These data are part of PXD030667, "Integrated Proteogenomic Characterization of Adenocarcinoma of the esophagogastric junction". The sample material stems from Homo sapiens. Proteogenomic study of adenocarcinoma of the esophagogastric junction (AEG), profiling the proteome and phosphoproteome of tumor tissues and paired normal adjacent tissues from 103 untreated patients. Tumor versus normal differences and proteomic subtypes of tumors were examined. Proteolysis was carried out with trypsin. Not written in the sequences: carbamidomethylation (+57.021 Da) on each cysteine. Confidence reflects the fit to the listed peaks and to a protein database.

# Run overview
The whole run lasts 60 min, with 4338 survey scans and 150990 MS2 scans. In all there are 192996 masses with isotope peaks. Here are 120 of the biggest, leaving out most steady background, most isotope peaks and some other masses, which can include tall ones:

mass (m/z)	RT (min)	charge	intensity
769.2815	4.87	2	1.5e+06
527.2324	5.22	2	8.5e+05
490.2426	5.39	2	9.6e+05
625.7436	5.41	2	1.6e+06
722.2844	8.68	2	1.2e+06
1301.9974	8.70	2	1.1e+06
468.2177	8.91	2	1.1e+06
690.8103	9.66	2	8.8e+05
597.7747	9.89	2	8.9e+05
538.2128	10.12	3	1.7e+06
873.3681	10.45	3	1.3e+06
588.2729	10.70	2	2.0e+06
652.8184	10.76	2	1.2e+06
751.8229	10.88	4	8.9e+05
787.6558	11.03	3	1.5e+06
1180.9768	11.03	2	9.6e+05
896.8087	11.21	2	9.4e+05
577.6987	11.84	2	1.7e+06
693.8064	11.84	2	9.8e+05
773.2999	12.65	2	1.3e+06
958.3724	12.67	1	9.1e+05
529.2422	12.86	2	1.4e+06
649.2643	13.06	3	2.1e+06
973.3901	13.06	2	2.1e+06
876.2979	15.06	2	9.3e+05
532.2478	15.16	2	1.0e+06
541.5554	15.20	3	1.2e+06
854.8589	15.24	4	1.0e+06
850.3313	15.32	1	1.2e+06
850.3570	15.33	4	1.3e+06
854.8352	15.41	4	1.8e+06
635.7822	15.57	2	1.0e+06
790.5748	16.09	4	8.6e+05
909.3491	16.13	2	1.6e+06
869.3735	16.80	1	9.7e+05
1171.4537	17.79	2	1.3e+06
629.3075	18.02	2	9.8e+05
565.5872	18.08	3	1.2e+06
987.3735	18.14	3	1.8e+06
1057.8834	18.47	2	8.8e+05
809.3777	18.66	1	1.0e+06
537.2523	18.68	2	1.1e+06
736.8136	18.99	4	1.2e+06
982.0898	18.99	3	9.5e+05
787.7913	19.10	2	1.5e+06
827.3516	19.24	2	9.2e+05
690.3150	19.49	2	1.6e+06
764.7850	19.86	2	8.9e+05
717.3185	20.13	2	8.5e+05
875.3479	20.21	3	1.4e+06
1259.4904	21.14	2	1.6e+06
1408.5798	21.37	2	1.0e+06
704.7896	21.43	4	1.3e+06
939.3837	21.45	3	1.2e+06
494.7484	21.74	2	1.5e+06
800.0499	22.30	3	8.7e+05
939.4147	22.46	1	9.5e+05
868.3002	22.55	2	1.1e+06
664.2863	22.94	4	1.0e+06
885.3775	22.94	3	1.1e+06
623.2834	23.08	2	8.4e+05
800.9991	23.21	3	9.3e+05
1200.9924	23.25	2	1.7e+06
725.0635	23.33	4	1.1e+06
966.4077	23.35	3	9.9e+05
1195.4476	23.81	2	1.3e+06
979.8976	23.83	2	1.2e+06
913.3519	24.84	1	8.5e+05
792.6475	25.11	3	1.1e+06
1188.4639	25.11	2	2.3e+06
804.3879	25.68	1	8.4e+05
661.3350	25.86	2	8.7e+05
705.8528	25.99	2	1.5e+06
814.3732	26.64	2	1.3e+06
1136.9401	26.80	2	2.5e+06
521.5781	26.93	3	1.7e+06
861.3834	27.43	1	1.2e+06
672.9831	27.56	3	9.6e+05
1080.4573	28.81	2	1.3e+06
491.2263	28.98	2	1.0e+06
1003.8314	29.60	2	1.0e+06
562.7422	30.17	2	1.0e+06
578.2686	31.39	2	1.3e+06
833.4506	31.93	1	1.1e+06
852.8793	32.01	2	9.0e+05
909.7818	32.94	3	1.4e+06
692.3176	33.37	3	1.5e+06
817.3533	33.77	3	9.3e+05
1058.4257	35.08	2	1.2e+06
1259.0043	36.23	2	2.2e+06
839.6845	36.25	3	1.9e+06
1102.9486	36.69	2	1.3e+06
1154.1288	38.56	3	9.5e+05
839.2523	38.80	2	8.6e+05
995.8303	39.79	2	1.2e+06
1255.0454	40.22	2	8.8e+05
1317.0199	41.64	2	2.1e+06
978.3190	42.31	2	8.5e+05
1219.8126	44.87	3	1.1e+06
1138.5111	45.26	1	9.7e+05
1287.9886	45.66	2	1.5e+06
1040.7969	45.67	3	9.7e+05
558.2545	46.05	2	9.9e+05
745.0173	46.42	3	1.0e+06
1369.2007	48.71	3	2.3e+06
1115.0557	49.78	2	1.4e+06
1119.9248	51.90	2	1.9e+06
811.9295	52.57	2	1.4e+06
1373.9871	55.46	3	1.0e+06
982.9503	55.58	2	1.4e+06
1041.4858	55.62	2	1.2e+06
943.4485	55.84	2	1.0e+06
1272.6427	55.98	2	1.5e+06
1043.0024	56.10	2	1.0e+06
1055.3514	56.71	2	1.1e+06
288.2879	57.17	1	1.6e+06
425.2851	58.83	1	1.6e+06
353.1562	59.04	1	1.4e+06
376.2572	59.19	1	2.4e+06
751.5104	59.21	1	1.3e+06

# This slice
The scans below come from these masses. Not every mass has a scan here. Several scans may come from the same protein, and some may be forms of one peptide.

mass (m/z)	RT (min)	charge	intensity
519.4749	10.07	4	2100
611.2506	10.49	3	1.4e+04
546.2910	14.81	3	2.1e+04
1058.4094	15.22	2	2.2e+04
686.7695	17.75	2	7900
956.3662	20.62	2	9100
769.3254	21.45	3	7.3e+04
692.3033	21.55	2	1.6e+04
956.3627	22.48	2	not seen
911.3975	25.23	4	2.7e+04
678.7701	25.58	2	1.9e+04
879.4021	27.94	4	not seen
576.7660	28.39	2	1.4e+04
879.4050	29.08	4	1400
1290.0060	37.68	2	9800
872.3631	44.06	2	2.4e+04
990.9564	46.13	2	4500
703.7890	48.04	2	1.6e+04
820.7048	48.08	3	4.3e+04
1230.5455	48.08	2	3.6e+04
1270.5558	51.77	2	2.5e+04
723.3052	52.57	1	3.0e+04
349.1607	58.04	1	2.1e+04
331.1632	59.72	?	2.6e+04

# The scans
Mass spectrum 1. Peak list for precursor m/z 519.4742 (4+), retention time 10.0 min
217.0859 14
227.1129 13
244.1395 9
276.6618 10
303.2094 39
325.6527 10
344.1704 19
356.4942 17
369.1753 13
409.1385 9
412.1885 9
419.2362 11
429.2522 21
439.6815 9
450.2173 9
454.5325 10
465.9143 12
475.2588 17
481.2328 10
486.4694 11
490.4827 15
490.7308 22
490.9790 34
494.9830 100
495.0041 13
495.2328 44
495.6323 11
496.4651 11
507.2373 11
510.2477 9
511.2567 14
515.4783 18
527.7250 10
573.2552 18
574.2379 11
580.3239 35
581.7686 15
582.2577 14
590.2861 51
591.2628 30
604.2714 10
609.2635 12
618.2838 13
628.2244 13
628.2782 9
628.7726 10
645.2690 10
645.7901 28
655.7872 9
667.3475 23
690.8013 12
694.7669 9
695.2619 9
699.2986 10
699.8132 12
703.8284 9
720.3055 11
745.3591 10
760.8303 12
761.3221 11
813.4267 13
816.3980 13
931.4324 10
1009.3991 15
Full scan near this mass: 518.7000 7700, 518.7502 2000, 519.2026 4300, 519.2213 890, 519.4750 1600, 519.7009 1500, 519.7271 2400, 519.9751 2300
Match: SRPAS(+79.97)VSENHDAGPDGDKR
Reliability: 0.90
Source protein: Band 4.1-like protein 1 (EPB41L1, Q9H4G0)
What each peak is:
  494.9830 p-98^4
  590.2861 y5
  495.2328 p-98^4 13C
  303.2094 y2
  580.3239 b6-98
  591.2628 y11^2
  645.7901 b13-98^2
  667.3475 b7-98
  344.1704 y6^2
  573.2552 y5-17
  475.2588 y4
  356.4942 y10^3
  581.7686 b11-98^2
  582.2577 y11-18^2
  227.1129 b2-17
  690.8013 y13-17^2
  699.2986 y13^2
  244.1395 b2
  694.7669 b13^2
  655.7872 y12^2

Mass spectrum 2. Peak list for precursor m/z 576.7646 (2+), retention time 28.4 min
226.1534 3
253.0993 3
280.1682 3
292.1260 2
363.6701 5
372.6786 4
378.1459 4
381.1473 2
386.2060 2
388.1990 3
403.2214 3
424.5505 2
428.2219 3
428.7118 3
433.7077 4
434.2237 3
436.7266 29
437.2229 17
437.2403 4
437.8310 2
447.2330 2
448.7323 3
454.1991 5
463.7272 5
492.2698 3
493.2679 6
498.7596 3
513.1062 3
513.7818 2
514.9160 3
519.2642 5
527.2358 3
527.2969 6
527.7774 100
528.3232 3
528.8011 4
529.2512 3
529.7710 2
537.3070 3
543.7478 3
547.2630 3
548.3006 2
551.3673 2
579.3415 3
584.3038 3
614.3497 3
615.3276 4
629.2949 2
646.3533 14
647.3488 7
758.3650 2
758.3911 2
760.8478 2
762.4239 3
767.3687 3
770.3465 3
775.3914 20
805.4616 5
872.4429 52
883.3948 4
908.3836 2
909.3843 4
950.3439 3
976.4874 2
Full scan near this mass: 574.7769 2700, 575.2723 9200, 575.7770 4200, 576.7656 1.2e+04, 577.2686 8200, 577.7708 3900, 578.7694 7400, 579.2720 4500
Match: S(+79.97)LPELDRDK
Reliability: 0.95
Source protein: Band 4.1-like protein 1 (EPB41L1, Q9H4G0)
What each peak is:
  527.7774 p-98^2
  872.4429 y7
  436.7266 y7^2
  775.3914 y6
  646.3533 y5
  493.2679 y8^2
  378.1459 b3
  280.1682 b3-98
  388.1990 y6^2
  758.3650 y6-17

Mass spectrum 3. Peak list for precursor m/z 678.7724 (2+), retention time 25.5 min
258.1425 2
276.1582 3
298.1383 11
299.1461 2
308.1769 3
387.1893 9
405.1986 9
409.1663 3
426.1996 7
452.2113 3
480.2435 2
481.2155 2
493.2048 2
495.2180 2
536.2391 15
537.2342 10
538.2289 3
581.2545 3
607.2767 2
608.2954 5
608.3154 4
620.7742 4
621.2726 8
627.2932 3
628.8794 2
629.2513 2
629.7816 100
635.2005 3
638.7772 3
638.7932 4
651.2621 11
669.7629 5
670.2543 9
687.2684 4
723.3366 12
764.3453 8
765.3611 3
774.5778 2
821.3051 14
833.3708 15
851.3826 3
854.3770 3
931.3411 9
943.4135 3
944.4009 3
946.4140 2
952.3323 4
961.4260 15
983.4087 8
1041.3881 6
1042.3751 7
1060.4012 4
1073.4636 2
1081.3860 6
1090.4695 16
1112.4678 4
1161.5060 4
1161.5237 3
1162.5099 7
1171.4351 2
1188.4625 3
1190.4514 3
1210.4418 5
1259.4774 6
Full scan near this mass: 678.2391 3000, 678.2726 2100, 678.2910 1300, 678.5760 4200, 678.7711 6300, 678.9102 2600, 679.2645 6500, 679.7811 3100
Match: PAEQS(+79.97)LDMEEK
Reliability: 0.99
Source protein: Band 4.1-like protein 1 (EPB41L1, Q9H4G0)
What each peak is:
  629.7816 p-98^2
  1090.4695 y9-98
  833.3708 y7-98
  961.4260 y8-98
  536.2391 y4
  821.3051 b7
  723.3366 b7-98
  298.1383 b3
  651.2621 y5
  931.3411 y7
  405.1986 y3
  387.1893 y3-18
  670.2543 p-17^2
  764.3453 y6
  983.4087 b9-98
  426.1996 b4
  1042.3751 y8-17
  1259.4774 y10
  1081.3860 b9
  1041.3881 y8-18
  608.2954 b6-98
  1210.4418 b10
  669.7629 p-18^2
  1112.4678 b10-98
  952.3323 b8
  1161.5060 y10-98
  409.1663 b4-17
  581.2545 y10-98^2
  276.1582 y2
  854.3770 b8-98
  1188.4625 y9
  495.2180 b5-98
  1171.4351 y9-17
  258.1425 y2-18
  481.2155 y8-98^2

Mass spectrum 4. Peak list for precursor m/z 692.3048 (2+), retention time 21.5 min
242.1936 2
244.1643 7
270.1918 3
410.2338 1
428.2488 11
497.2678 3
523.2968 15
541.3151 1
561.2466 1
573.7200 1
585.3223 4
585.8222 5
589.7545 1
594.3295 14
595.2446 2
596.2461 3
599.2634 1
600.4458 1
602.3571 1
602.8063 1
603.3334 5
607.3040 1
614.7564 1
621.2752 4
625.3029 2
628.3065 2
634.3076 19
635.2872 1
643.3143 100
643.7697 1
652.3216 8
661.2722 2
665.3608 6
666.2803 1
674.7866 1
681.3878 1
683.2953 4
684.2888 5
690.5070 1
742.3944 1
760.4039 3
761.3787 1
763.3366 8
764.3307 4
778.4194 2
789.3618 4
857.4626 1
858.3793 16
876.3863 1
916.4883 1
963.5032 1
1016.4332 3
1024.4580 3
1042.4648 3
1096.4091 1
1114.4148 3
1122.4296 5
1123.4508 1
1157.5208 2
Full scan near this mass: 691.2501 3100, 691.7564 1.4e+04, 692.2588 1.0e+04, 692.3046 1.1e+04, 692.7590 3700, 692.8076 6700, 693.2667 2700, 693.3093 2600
Match: RLPSS(+79.97)PAS(+79.97)PSPK
Reliability: 0.65
Alternatives: RLPSS(+79.97)PASPS(+79.97)PK, 0.20; RLPS(+79.97)SPAS(+79.97)PSPK, 0.10
The fragments leave the site open.
Source protein: Band 4.1-like protein 1 (EPB41L1, Q9H4G0)
What each peak is (best match):
  643.3143 p-98^2
  858.3793 b8-98
  523.2968 b5-98
  428.2488 y4
  763.3366 y7
  244.1643 y2
  665.3608 y7-98
  1122.4296 b10-18
  683.2953 p-18^2
  621.2752 b5
  789.3618 b7
  1114.4148 y10
  270.1918 b2
  497.2678 y5-98
  1042.4648 b10-98
  1016.4332 y10-98
  242.1936 a2
  595.2446 y5
  666.2803 y6
  410.2338 y4-18
  1096.4091 y10-18

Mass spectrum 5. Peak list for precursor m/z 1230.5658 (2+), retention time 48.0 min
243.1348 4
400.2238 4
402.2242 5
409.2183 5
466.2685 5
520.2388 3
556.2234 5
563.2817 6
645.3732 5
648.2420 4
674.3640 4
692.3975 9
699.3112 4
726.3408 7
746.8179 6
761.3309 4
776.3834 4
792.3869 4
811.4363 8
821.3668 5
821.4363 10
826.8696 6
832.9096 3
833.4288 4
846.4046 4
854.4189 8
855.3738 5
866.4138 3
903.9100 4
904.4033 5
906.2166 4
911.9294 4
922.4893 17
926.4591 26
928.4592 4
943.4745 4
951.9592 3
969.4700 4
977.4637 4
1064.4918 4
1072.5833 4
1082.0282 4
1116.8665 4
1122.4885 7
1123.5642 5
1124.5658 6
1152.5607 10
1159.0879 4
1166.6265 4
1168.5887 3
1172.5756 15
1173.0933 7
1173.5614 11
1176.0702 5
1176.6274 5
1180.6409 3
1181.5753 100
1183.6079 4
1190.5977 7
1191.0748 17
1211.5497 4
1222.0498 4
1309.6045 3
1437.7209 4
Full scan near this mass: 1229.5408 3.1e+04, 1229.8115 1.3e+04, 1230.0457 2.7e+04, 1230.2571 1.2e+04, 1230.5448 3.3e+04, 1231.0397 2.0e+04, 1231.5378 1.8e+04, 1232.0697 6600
Match: SLPELDRDKS(+79.97)DSDTEGLLFSR
Reliability: 0.95
Source protein: Band 4.1-like protein 1 (EPB41L1, Q9H4G0)
What each peak is:
  1181.5753 p-98^2
  926.4591 b8
  922.4893 y8
  821.4363 y7
  692.3975 y6
  854.4189 y15-98^2
  811.4363 b7
  726.3408 PELDRD internal
  1124.5658 y10
  1123.5642 b10-98
  409.2183 y3
  1222.0498 p-17^2
  977.4637 b18-98^2
  243.1348 EL internal
  776.3834 y14-98^2
  911.9294 y16-98^2

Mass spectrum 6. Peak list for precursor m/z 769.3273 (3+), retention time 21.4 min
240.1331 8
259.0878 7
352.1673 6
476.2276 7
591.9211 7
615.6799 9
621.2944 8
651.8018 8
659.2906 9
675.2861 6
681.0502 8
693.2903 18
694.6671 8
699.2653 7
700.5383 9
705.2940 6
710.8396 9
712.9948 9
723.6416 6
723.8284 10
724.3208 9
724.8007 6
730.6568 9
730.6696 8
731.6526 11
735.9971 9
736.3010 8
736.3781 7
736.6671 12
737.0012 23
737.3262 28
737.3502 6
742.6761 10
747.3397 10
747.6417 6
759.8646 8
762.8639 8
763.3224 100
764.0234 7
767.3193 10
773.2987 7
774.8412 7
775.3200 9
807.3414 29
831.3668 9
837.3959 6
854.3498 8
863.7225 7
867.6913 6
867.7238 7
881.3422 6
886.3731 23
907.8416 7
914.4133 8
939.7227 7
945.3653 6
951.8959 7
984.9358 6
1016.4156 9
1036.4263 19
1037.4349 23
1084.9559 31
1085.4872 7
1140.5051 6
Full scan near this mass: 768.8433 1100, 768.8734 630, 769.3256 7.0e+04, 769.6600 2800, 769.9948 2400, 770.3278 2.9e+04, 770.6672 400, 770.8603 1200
Match: HPSQQDTRPAEQS(+79.97)LDMEEK
Reliability: 0.45
Alternatives: HPSQQDT(+79.97)RPAEQSLDMEEK, 0.10; none of these, 0.45
The fragments leave the site open.
Source protein: Band 4.1-like protein 1 (EPB41L1, Q9H4G0), if the peptide is right
What each peak is (best match):
  763.3224 p-18^3
  1084.9559 y18^2
  807.3414 y13^2
  737.0012 p-98^3 13C
  1036.4263 y17^2
  693.2903 b6
  736.6671 p-98^3
  675.2861 b6-18
  723.6416 y18^3

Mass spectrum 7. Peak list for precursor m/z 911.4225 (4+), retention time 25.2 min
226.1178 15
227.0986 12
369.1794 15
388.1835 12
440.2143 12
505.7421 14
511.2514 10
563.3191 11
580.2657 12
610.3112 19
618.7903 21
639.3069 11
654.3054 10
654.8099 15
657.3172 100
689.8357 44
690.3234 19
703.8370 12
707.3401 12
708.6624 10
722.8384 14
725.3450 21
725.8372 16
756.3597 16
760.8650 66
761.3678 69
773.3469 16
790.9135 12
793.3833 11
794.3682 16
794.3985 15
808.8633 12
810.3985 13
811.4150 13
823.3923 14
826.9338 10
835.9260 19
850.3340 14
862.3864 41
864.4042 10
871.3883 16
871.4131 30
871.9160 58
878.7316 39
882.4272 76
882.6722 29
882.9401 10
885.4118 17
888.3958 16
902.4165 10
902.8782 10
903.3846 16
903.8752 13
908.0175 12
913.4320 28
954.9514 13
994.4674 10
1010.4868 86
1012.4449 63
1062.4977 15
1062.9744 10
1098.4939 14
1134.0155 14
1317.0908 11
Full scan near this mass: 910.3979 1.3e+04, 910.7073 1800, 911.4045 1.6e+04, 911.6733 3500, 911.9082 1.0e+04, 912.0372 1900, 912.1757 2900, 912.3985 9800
Match: KAQEEAPQQPEAAAAVTT(+79.97)PVTPAGHGHPEANSNEK
Reliability: 0.80
Alternatives: KAQEEAPQQPEAAAAVT(+79.97)TPVTPAGHGHPEANSNEK, 0.10
The fragments leave the site open.
Source protein: Band 4.1-like protein 1 (EPB41L1, Q9H4G0)
What each peak is (best match):
  657.3172 b6
  1010.4868 b9
  882.4272 b8
  761.3678 b15^2 13C
  760.8650 b15^2
  1012.4449 y19^2
  871.9160 y17^2 13C
  689.8357 b13^2
  871.4131 y17^2
  725.3450 b14^2
  618.7903 b11^2
  773.3469 y15^2
  871.3883 y8-17
  888.3958 y8
  369.1794 b7-17^2
  226.1178 PQ internal
  654.8099 b12^2 13C
  722.8384 y14^2
  505.7421 b9^2
  810.3985 b16^2
  440.2143 b4-17
  580.2657 PQQPE internal
  1317.0908 y26^2
  639.3069 b6-18
  654.3054 b12^2
  864.4042 b8-18
  994.4674 b29^3

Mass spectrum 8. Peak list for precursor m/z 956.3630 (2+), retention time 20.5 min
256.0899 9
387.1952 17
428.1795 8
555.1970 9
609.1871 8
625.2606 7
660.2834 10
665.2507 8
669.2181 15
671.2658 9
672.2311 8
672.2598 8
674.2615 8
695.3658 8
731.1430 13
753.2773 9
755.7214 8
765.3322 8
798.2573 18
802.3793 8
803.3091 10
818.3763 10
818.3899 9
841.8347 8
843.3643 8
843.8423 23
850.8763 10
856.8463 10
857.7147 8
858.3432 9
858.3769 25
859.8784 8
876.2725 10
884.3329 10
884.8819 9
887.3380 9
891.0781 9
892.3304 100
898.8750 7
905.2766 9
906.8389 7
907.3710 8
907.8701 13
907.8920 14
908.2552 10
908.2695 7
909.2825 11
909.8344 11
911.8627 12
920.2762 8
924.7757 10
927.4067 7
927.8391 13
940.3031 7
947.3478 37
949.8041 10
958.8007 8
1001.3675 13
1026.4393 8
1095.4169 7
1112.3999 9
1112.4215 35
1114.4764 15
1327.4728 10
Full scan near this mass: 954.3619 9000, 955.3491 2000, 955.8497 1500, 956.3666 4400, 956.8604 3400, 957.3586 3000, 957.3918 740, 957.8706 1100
Match: GAPSQDDESGGIEDS(+79.97)PDR
Reliability: 0.99
Source protein: Band 4.1-like protein 1 (EPB41L1, Q9H4G0)
What each peak is:
  892.3304 y16^2
  947.3478 p-18^2
  1112.4215 y10
  798.2573 y6
  387.1952 y3
  1114.4764 b12
  669.2181 y5
  1001.3675 b11
  907.8701 p-98^2 13C
  927.8391 y17^2
  671.2658 b7
  887.3380 b9
  843.3643 y16-98^2
  907.3710 p-98^2
  1095.4169 y10-17
  927.4067 y9-98

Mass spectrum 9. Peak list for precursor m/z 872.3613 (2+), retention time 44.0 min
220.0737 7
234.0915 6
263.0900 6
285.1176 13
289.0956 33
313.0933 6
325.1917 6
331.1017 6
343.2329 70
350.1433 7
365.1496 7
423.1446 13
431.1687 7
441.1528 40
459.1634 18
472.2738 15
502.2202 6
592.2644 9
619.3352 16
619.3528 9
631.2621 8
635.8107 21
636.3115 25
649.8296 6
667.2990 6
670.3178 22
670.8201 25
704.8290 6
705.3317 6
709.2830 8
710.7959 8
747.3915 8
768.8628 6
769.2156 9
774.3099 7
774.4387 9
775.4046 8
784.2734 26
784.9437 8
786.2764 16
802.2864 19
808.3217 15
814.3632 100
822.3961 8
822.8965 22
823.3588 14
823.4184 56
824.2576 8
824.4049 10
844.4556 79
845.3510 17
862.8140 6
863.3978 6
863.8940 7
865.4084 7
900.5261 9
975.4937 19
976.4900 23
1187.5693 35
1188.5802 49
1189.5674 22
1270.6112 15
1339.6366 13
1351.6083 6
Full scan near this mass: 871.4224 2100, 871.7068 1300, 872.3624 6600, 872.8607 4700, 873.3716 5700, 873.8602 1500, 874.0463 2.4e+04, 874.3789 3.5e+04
Match: GACST(+79.97)PDMPQFEPVK
Reliability: 0.95
Source protein: Band 4.1-like protein 1 (EPB41L1, Q9H4G0)
What each peak is:
  844.4556 y7
  343.2329 y3
  1188.5802 y10 13C
  1187.5693 y10
  289.0956 b3
  636.3115 y11-98^2 13C
  976.4900 y8 13C
  635.8107 y11-98^2
  802.2864 b8-98
  975.4937 y8
  459.1634 b5-98
  1270.6112 y11-98
  472.2738 y4
  808.3217 y13^2
  823.3588 p-98^2
  619.3528 y5
  769.2156 b7
  747.3915 y6

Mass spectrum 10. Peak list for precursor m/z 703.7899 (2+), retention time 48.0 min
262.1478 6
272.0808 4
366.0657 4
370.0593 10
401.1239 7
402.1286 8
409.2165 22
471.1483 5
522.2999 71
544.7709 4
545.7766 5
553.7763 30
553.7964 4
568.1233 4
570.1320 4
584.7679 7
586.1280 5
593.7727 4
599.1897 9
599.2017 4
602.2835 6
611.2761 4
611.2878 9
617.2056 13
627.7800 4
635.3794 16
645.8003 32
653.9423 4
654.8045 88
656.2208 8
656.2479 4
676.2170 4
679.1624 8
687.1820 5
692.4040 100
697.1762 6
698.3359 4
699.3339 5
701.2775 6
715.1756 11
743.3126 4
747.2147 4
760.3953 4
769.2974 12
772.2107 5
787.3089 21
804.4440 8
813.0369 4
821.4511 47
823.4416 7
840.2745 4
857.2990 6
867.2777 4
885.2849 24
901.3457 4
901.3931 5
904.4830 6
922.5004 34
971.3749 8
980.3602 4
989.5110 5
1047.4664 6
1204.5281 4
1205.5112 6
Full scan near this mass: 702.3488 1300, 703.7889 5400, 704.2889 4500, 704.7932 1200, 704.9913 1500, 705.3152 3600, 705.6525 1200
Against scan 5, the neutral mass is about 1053.55 Da lighter. Shared peaks include that scan's y3, y6, y7 and y8.
Match: SDS(+79.97)DTEGLLFSR
Reliability: 0.98
Source protein: Band 4.1-like protein 1 (EPB41L1, Q9H4G0)
What each peak is:
  692.4040 y6
  654.8045 p-98^2
  522.2999 y4
  821.4511 y7
  922.5004 y8
  553.7763 y10-98^2
  885.2849 b8
  409.2165 y3
  787.3089 b8-98
  635.3794 y5
  617.2056 b6-98
  715.1756 b6
  370.0593 b3
  611.2878 y11-98^2
  262.1478 y2
  1047.4664 b10-98
  697.1762 b6-18
  904.4830 y8-18
  772.2107 b7
  586.1280 b5
  687.1820 a6
  980.3602 b9-18
  867.2777 b8-18
  568.1233 b5-18
  1204.5281 y10
  272.0808 b3-98

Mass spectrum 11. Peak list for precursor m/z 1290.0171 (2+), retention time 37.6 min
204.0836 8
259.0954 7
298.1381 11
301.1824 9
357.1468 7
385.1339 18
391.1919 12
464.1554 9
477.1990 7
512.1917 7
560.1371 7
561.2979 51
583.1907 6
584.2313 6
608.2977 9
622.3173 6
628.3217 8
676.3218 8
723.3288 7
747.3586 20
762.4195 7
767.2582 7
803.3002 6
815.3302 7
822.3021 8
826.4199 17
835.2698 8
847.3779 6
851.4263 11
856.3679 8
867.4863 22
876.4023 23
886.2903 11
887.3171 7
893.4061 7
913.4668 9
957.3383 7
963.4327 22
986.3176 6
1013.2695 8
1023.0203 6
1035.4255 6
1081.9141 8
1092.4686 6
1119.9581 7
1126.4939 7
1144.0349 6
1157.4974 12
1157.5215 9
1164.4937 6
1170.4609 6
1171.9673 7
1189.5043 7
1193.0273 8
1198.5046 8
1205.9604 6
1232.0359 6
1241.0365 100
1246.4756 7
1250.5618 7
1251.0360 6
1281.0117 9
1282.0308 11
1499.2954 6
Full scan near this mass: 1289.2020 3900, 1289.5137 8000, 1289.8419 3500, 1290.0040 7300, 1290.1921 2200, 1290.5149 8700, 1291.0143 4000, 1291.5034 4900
Match: PAEQS(+79.97)LDMEEKDYSEADGLSER
Reliability: 0.99
Source protein: Band 4.1-like protein 1 (EPB41L1, Q9H4G0)
What each peak is:
  1241.0365 p-98^2
  561.2979 y5
  876.4023 y8
  963.4327 y9
  747.3586 y7
  391.1919 y3
  298.1381 b3
  608.2977 b6-98
  1281.0117 p-18^2
  676.3218 y6
  1126.4939 y10
  723.3288 b7-98
  1092.4686 y19-98^2
  803.3002 b7-18

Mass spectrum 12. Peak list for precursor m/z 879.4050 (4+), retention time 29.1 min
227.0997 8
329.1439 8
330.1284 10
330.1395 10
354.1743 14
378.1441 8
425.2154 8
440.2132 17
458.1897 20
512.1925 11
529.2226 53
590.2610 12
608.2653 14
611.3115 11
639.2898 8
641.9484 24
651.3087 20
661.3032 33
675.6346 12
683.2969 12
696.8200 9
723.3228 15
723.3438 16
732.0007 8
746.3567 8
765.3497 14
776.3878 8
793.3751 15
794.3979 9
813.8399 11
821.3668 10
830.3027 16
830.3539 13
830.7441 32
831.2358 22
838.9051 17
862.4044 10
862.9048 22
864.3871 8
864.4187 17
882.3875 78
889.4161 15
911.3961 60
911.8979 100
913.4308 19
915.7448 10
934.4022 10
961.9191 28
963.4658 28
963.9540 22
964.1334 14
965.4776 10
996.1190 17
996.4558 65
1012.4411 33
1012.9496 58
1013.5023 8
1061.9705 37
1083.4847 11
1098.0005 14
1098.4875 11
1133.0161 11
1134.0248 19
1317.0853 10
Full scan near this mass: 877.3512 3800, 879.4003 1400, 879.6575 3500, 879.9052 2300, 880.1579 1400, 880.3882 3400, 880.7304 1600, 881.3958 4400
Match: AQEEAPQQPEAAAAVTTPVT(+79.97)PAGHGHPEANSNEK
Reliability: 0.75
Alternatives: AQEEAPQQPEAAAAVTTPVTPAGHGHPEANS(+79.97)NEK, 0.10
The fragments leave the site open.
Source protein: Band 4.1-like protein 1 (EPB41L1, Q9H4G0)
What each peak is (best match):
  911.8979 y17^2 13C
  882.3875 b8
  911.3961 y17^2
  1012.9496 y19^2 13C
  529.2226 b5
  1061.9705 y20^2
  1012.4411 y19^2
  963.4658 y19-98^2
  961.9191 y18^2
  651.3087 PQQPEA internal
  458.1897 b4
  440.2132 PEAAA internal
  996.1190 y29^3
  608.2653 b6-18
  354.1743 PQQ internal
  512.1925 b5-17
  1133.0161 y22^2
  862.4044 y17-98^2
  1317.0853 y26^2
  330.1284 EEA internal
  329.1439 b3
  425.2154 APQQ internal
  732.0007 y21^3
  864.3871 b8-18

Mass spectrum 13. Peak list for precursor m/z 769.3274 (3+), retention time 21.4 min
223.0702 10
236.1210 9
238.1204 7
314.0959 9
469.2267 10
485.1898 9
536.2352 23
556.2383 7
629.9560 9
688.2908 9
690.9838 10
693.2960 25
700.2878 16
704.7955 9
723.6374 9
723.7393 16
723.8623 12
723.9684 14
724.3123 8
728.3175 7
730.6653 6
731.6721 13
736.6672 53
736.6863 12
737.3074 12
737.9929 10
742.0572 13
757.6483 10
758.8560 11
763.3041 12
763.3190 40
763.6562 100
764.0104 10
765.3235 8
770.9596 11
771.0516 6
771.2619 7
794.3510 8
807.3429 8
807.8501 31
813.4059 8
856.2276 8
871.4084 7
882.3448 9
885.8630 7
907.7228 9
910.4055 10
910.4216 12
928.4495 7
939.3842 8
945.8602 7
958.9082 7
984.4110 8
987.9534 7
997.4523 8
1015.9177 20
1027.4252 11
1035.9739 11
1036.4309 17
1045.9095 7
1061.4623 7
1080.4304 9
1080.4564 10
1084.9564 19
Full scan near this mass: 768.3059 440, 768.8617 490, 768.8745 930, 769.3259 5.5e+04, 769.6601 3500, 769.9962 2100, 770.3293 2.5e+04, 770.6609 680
Match: HPSQQDTRPAEQS(+79.97)LDMEEK
Reliability: 0.80
Alternatives: HPSQQDT(+79.97)RPAEQSLDMEEK, 0.10
The fragments leave the site open.
Source protein: Band 4.1-like protein 1 (EPB41L1, Q9H4G0)
What each peak is (best match):
  763.6562 p-17^3
  736.6672 p-98^3
  763.3190 p-18^3
  693.2960 b6
  536.2352 y4
  1015.9177 b17^2
  1084.9564 y18^2
  1036.4309 y17^2
  723.9684 y18^3 13C
  763.3041 b13-17^2
  1035.9739 y18-98^2
  1027.4252 y17-18^2
  723.6374 y18^3
  1080.4304 b18^2
  794.3510 b7
  984.4110 y16-17^2
  807.3429 y13^2
  885.8630 b15^2

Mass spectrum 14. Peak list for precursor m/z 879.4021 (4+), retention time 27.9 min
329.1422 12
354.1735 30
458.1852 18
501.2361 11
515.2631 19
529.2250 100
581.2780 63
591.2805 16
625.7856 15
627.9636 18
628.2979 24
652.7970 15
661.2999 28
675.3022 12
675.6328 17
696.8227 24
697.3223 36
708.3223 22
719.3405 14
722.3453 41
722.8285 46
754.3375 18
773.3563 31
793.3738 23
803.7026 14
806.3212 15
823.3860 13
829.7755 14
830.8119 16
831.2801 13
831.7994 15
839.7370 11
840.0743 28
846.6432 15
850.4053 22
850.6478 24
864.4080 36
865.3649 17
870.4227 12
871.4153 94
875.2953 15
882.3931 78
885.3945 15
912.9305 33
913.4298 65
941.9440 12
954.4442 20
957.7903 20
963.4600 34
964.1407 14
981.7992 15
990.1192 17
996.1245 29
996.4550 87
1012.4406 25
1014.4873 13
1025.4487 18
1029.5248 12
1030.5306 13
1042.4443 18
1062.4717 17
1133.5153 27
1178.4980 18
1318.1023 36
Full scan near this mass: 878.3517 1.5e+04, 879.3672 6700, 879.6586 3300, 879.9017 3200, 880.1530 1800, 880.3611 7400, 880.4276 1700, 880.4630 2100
Match: AQEEAPQQPEAAAAVTT(+79.97)PVTPAGHGHPEANSNEK
Reliability: 0.85
Alternatives: none of these, 0.15
Source protein: Band 4.1-like protein 1 (EPB41L1, Q9H4G0)
What each peak is:
  529.2250 b5
  871.4153 y17^2
  996.4550 y29^3 13C
  882.3931 b8
  913.4298 y18-98^2 13C
  581.2780 y17^3
  722.8285 y14^2
  963.4600 y19-98^2
  912.9305 y18-98^2
  773.3563 y15^2
  354.1735 PQQ internal
  996.1245 y29^3
  1012.4406 y19^2
  708.3223 y20^3
  458.1852 b4
  1025.4487 y9
  754.3375 b7
  865.3649 b8-17
  675.6328 y19^3 13C
  591.2805 y5
  675.3022 y19^3
  329.1422 b3

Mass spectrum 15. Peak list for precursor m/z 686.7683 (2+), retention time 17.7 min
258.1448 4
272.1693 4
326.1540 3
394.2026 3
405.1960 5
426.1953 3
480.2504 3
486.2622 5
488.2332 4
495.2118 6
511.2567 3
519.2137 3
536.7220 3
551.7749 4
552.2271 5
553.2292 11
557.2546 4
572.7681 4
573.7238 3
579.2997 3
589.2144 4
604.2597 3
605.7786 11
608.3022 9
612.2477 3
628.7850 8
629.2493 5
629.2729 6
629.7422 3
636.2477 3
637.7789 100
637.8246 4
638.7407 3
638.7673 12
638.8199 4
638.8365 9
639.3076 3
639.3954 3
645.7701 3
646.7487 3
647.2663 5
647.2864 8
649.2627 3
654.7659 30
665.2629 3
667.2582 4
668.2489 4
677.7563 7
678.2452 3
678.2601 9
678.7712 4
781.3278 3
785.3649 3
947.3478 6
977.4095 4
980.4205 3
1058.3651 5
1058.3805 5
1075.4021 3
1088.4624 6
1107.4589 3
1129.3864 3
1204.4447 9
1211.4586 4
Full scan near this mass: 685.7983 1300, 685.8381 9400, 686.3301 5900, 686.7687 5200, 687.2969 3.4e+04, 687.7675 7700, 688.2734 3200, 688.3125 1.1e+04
Against scan 3, the neutral mass is about 15.99 Da heavier. The peaks in common include that scan's b4 and y3. Moved by the same mass: that scan's y4 to 552.2271, y5 to 667.2582, y7 to 947.3478, y9 to 1204.4447.
Match: PAEQS(+79.97)LDM(+15.99)EEK
Reliability: 0.99
Source protein: Band 4.1-like protein 1 (EPB41L1, Q9H4G0)
What each peak is:
  637.7789 p-98^2
  654.7659 p-64^2
  608.3022 b6-98
  1204.4447 y9
  678.2601 p-17^2
  677.7563 p-18^2
  495.2118 b5-98
  947.3478 y7
  552.2271 y4
  629.2493 y10-18^2
  1058.3805 y8-17
  405.1960 y3
  977.4095 y8-98
  488.2332 y4-64
  667.2582 y5
  258.1448 y2-18
  1075.4021 y8
  629.7422 y10-17^2
  426.1953 b4
  649.2627 y5-18

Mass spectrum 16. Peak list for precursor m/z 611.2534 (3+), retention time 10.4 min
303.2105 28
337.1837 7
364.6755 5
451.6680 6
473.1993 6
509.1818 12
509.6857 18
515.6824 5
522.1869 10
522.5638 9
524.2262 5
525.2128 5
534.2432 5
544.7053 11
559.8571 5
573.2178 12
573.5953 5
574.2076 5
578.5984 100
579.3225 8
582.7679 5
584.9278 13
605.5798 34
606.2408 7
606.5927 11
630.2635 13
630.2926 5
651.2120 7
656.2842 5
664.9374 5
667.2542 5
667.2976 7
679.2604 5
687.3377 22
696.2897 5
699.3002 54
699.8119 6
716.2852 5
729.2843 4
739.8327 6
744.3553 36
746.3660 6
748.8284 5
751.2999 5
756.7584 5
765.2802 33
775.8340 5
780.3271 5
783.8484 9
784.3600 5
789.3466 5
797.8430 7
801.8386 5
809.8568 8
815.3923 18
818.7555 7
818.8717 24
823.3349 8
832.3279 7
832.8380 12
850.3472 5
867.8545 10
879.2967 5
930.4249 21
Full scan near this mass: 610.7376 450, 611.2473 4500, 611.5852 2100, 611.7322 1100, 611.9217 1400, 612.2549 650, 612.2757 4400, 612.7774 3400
Match: PAS(+79.97)VSENHDAGPDGDKR
Reliability: 0.95
Source protein: Band 4.1-like protein 1 (EPB41L1, Q9H4G0)
What each peak is:
  578.5984 p-98^3
  699.3002 y13^2
  744.3553 y7
  605.5798 p-17^3
  765.2802 b7
  303.2105 y2
  818.8717 y16-98^2
  687.3377 y6
  930.4249 y9
  815.3923 y8
  630.2635 b13-98^2
  509.1818 b9^2
  573.2178 b11^2
  544.7053 b10^2
  867.8545 y16^2
  522.1869 b5
  823.3349 y15-18^2
  667.2976 b7-98
  832.3279 y15^2
  337.1837 b4-98
  739.8327 y14-18^2
  451.6680 b8^2
  534.2432 y10^2
  780.3271 b16-98^2
  679.2604 b13^2
  524.2262 b11-98^2
  756.7584 b15-17^2
  716.2852 b15-98^2
  748.8284 y14^2

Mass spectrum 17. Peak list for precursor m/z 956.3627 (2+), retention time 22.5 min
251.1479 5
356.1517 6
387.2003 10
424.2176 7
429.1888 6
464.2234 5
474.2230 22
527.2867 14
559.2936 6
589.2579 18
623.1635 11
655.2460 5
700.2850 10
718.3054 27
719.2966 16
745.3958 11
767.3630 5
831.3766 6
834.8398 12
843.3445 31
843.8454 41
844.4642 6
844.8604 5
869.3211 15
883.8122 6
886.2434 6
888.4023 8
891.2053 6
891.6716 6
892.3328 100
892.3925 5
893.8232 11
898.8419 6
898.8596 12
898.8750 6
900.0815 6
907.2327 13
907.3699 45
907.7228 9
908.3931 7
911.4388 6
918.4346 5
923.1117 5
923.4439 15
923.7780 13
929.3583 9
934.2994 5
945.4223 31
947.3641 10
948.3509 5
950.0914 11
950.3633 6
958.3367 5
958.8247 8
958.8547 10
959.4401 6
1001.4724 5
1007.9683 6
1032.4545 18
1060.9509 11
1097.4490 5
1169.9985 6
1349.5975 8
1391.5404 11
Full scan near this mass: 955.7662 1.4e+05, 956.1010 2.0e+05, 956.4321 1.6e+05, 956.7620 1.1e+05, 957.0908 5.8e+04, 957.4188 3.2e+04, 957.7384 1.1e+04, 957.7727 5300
Match: GAPS(+79.97)QDDESGGIEDSPDR
Reliability: 0.98
Source protein: Band 4.1-like protein 1 (EPB41L1, Q9H4G0)
What each peak is:
  892.3328 y16^2
  907.3699 p-98^2
  843.8454 y16-98^2 13C
  843.3445 y16-98^2
  945.4223 y9
  718.3054 y6
  474.2230 y4
  589.2579 y5
  1032.4545 y10
  869.3211 b9-98
  623.1635 PS(+79.97)QDD internal
  1391.5404 y13
  700.2850 y6-18
  947.3641 p-18^2
  387.2003 y3
  888.4023 y8
  831.3766 y7
  883.8122 y16-17^2

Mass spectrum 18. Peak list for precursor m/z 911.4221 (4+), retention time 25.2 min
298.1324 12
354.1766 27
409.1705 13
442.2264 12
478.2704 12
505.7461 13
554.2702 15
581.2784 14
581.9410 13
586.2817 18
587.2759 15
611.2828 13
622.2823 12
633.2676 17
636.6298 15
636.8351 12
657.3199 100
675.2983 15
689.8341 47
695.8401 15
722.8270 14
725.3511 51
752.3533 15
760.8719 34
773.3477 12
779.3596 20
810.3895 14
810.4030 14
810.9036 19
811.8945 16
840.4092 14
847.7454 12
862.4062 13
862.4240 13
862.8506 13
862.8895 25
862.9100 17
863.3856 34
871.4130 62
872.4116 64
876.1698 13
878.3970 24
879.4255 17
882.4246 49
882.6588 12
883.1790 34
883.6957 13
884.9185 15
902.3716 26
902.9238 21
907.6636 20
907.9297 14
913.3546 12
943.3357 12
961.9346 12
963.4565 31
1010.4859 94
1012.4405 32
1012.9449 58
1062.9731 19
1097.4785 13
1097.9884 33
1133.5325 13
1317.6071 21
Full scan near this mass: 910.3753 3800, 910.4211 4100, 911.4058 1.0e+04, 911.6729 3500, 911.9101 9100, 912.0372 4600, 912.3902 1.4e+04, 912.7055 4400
Against scan 14, the neutral mass is about 128.08 Da heavier. Shared peaks include that scan's y14^2, y15^2, y17^2, y17^3, y19^2 and y19^3. Moved by the same mass: scan 14's b5 to 657.3199 (b6 here), b7 to 882.4246 (b8 here), b8 to 1010.4859 (b9 here).
Match: KAQEEAPQQPEAAAAVTT(+79.97)PVTPAGHGHPEANSNEK
Reliability: 0.80
Alternatives: KAQEEAPQQPEAAAAVTTPVT(+79.97)PAGHGHPEANSNEK, 0.05; none of these, 0.15
The fragments leave the site open.
Source protein: Band 4.1-like protein 1 (EPB41L1, Q9H4G0)
What each peak is (best match):
  657.3199 b6
  1010.4859 b9
  871.4130 y17^2
  1012.9449 y19^2 13C
  725.3511 b14^2
  882.4246 b8
  689.8341 b13^2
  760.8719 b15^2
  1097.9884 y21^2 13C
  1012.4405 y19^2
  963.4565 y19-98^2
  354.1766 PQQ internal
  878.3970 y26^3
  779.3596 y23^3
  810.9036 b16^2 13C
  586.2817 b5
  862.9100 y17-17^2
  554.2702 b10^2
  675.2983 y19^3
  752.3533 b15-17^2
  722.8270 y14^2
  810.4030 b16^2
  581.2784 y17^3
  505.7461 b9^2
  1097.4785 y21^2
  862.4062 y17-18^2
  961.9346 y18^2
  773.3477 y15^2

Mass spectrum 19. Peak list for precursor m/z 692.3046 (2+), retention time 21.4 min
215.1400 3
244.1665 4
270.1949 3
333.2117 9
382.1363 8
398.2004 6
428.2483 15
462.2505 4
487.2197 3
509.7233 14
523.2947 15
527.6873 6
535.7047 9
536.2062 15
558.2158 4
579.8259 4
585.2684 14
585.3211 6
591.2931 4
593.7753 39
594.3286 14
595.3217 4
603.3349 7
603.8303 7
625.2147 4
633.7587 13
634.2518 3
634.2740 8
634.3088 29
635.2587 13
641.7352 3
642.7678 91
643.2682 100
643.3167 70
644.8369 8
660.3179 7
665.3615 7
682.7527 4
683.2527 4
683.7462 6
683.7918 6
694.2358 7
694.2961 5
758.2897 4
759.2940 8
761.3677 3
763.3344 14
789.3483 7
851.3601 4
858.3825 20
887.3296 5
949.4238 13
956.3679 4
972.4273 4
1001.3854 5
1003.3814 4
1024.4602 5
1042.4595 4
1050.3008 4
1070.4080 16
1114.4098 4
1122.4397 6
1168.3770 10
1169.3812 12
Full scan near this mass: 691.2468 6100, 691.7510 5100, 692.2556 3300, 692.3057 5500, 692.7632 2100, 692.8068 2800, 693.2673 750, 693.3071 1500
Match: RLPSS(+79.97)PAS(+79.97)PSPK
Reliability: 0.75
Alternatives: RLPS(+79.97)SPAS(+79.97)PSPK, 0.10
The fragments leave the site open.
Source protein: Band 4.1-like protein 1 (EPB41L1, Q9H4G0)
What each peak is (best match):
  643.3167 p-98^2
  858.3825 b8-98
  428.2483 y4
  523.2947 b5-98
  763.3344 y7
  665.3615 y7-98
  683.7918 p-17^2
  1122.4397 b10-18
  244.1665 y2
  956.3679 b8
  1042.4595 b10-98
  1114.4098 y10
  270.1949 b2

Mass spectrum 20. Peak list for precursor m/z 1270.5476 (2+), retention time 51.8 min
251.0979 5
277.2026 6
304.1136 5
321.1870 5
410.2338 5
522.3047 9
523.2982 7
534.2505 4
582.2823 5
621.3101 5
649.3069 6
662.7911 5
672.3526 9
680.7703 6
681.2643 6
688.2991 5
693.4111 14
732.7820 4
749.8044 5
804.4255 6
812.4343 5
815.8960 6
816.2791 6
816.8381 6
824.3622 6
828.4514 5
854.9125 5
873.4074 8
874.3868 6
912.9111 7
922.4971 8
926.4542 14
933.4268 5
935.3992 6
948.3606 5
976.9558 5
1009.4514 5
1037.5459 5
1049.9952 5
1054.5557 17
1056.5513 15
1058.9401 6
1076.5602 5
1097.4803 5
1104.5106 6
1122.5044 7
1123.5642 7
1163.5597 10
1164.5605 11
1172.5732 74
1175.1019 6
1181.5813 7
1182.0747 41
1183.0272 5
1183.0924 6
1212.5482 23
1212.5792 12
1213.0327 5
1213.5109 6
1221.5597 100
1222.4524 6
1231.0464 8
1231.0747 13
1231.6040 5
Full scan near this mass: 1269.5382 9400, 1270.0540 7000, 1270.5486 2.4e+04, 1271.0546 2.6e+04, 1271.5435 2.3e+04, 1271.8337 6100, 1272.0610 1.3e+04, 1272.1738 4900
Match: SLPELDRDKS(+79.97)DS(+79.97)DTEGLLFSR
Reliability: 0.85
Alternatives: none of these, 0.15
Source protein: Band 4.1-like protein 1 (EPB41L1, Q9H4G0)
What each peak is:
  1221.5597 b10
  1054.5557 b9
  926.4542 b8
  522.3047 y4
  922.4971 y8
  1123.5642 b10-98
  804.4255 y7-17
  1037.5459 y9

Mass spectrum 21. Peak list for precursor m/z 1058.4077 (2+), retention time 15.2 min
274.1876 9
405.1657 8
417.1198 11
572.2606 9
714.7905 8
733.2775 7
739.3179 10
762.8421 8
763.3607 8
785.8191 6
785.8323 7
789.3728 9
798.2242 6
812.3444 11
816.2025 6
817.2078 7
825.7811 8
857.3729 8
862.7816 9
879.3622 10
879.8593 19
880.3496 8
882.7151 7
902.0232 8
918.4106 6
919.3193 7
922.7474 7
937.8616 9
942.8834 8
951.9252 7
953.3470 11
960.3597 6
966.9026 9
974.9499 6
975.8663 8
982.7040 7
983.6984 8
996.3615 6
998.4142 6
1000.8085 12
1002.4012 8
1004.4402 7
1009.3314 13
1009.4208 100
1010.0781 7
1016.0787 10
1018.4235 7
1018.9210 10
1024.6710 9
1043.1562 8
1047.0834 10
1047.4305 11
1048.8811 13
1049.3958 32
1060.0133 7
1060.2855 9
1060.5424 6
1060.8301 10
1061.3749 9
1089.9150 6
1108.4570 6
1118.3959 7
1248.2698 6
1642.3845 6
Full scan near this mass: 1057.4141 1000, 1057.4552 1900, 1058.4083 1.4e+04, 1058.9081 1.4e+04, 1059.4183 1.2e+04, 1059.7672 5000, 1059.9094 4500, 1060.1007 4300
Match: DEDGESGGQRS(+79.97)EAEEGEVR
Reliability: 0.60
Alternatives: DEDGES(+79.97)GGQRSEAEEGEVR, 0.30
The fragments leave the site open.
Source protein: Band 4.1-like protein 1 (EPB41L1, Q9H4G0)
What each peak is (best match):
  1009.4208 p-98^2
  1049.3958 p-18^2
  417.1198 b4
  789.3728 y7
  274.1876 y2
  572.2606 y5-17
  951.9252 y18-98^2
  785.8323 y14^2
  918.4106 y8

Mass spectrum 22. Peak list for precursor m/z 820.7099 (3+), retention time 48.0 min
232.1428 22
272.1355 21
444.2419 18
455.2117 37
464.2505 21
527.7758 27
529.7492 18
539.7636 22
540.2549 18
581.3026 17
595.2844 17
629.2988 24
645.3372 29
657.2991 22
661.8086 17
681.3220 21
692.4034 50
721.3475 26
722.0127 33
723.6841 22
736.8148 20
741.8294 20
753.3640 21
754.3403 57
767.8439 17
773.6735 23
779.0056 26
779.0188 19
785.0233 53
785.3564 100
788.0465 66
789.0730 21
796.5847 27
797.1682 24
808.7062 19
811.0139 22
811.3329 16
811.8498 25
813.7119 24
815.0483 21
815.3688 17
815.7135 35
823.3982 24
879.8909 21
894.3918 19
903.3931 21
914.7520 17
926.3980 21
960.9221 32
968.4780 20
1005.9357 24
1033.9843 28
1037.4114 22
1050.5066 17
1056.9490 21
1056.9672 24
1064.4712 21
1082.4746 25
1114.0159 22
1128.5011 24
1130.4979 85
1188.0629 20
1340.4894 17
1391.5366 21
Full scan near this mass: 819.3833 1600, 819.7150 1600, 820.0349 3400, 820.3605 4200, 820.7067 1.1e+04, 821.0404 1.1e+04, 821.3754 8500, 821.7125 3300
Match: SLPELDRDKSDS(+79.97)DTEGLLFSR
Reliability: 0.45
Alternatives: SLPELDRDKS(+79.97)DSDTEGLLFSR, 0.30; SLPELDRDKSDSDT(+79.97)EGLLFSR, 0.15
The fragments leave the site open.
Source protein: Band 4.1-like protein 1 (EPB41L1, Q9H4G0)
What each peak is (best match):
  1130.4979 y19^2
  788.0465 p-98^3
  692.4034 y6
  455.2117 b8-17^2
  960.9221 y16^2
  527.7758 b9^2
  815.0483 p-17^3
  903.3931 y15^2
  968.4780 y17-98^2
  894.3918 y15-18^2
  767.8439 y13^2
  811.3329 b14-18^2

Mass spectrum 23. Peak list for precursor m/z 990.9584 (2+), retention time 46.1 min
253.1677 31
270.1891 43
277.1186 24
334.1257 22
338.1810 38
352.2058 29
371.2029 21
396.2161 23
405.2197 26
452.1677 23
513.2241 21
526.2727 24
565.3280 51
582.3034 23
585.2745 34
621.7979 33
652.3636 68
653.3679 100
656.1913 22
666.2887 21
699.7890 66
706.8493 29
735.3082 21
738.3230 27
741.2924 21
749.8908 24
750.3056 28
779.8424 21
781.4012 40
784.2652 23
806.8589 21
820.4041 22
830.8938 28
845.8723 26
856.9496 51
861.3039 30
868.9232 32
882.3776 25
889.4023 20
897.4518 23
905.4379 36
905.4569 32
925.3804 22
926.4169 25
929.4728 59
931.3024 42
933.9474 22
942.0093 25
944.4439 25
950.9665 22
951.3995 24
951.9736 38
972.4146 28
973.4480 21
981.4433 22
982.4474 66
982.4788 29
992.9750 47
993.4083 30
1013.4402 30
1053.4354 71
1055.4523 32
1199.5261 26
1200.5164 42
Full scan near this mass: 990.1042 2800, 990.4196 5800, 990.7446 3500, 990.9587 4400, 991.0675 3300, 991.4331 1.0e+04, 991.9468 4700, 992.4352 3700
Match: IRPGEY(+79.97)EQFESTIGFK
Reliability: 0.90
Source protein: Band 4.1-like protein 1 (EPB41L1, Q9H4G0)
What each peak is:
  1053.4354 b8
  652.3636 y6
  982.4474 p-17^2
  699.7890 b11-18^2
  565.3280 y5
  270.1891 b2
  1200.5164 b9
  781.4012 y7
  253.1677 b2-17
  750.3056 b12-18^2
  656.1913 PGEY(+79.97)E internal
  925.3804 b7
  806.8589 b13-18^2

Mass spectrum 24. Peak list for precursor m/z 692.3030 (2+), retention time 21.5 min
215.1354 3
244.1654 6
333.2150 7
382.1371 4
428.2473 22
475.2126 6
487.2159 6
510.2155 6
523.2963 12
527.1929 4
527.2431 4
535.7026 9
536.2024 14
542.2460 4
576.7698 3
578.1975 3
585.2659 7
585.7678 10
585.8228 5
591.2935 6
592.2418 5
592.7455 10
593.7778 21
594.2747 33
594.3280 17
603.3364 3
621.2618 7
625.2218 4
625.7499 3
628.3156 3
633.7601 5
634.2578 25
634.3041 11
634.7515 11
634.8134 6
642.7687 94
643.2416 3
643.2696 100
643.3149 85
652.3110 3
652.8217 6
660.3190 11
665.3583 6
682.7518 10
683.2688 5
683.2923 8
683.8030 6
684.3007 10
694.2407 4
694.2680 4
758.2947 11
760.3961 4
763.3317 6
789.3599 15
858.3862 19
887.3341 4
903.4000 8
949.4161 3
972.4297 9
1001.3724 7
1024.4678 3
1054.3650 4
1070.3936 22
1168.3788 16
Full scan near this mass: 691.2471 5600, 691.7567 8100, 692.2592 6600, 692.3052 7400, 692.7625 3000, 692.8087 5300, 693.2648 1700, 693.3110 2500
Match: RLPSS(+79.97)PAS(+79.97)PSPK
Reliability: 0.75
Alternatives: RLPS(+79.97)SPAS(+79.97)PSPK, 0.15
The fragments leave the site open.
Source protein: Band 4.1-like protein 1 (EPB41L1, Q9H4G0)
What each peak is (best match):
  643.3149 p-98^2
  428.2473 y4
  858.3862 b8-98
  789.3599 b7
  523.2963 b5-98
  684.3007 p-17^2 13C
  683.2923 p-18^2
  763.3317 y7
  665.3583 y7-98
  244.1654 y2
  683.8030 p-17^2

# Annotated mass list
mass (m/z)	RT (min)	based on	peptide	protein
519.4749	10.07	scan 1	SRPAS(+79.97)VSENHDAGPDGDKR	EPB41L1
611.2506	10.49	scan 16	PAS(+79.97)VSENHDAGPDGDKR	EPB41L1
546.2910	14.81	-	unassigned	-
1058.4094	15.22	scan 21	DEDGESGGQRS(+79.97)EAEEGEVR (site uncertain)	EPB41L1
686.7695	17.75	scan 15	PAEQS(+79.97)LDM(+15.99)EEK	EPB41L1
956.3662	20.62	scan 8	GAPSQDDESGGIEDS(+79.97)PDR	EPB41L1
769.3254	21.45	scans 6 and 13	HPSQQDTRPAEQS(+79.97)LDMEEK (site uncertain)	EPB41L1
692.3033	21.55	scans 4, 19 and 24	RLPSS(+79.97)PAS(+79.97)PSPK (site uncertain)	EPB41L1
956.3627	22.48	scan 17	GAPS(+79.97)QDDESGGIEDSPDR	EPB41L1
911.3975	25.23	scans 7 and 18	KAQEEAPQQPEAAAAVTT(+79.97)PVTPAGHGHPEANSNEK (site uncertain)	EPB41L1
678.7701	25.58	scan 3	PAEQS(+79.97)LDMEEK	EPB41L1
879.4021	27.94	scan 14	AQEEAPQQPEAAAAVTT(+79.97)PVTPAGHGHPEANSNEK	EPB41L1
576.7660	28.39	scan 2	S(+79.97)LPELDRDK	EPB41L1
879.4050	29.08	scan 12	AQEEAPQQPEAAAAVTTPVT(+79.97)PAGHGHPEANSNEK (site uncertain)	EPB41L1
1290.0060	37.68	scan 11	PAEQS(+79.97)LDMEEKDYSEADGLSER	EPB41L1
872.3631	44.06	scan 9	GACST(+79.97)PDMPQFEPVK	EPB41L1
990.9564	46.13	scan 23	IRPGEY(+79.97)EQFESTIGFK	EPB41L1
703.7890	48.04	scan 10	SDS(+79.97)DTEGLLFSR	EPB41L1
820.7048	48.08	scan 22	SLPELDRDKSDS(+79.97)DTEGLLFSR (site uncertain)	EPB41L1
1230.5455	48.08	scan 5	SLPELDRDKS(+79.97)DSDTEGLLFSR	EPB41L1
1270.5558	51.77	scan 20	SLPELDRDKS(+79.97)DS(+79.97)DTEGLLFSR	EPB41L1
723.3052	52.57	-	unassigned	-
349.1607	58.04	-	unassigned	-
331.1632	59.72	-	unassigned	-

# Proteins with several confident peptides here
- Scans 1, 2, 3, 4, 5, 7, 8, 9, 10, 11, 12, 13, 14, 15, 16, 17, 18, 19, 20, 21, 22, 23 and 24: 15 peptides of Band 4.1-like protein 1 (EPB41L1, Q9H4G0). These scans cover residues 13-77, 338-353, 437-474, 537-548, 639-659 and 664-696 of its 881 residues. Scan 6 may belong here too.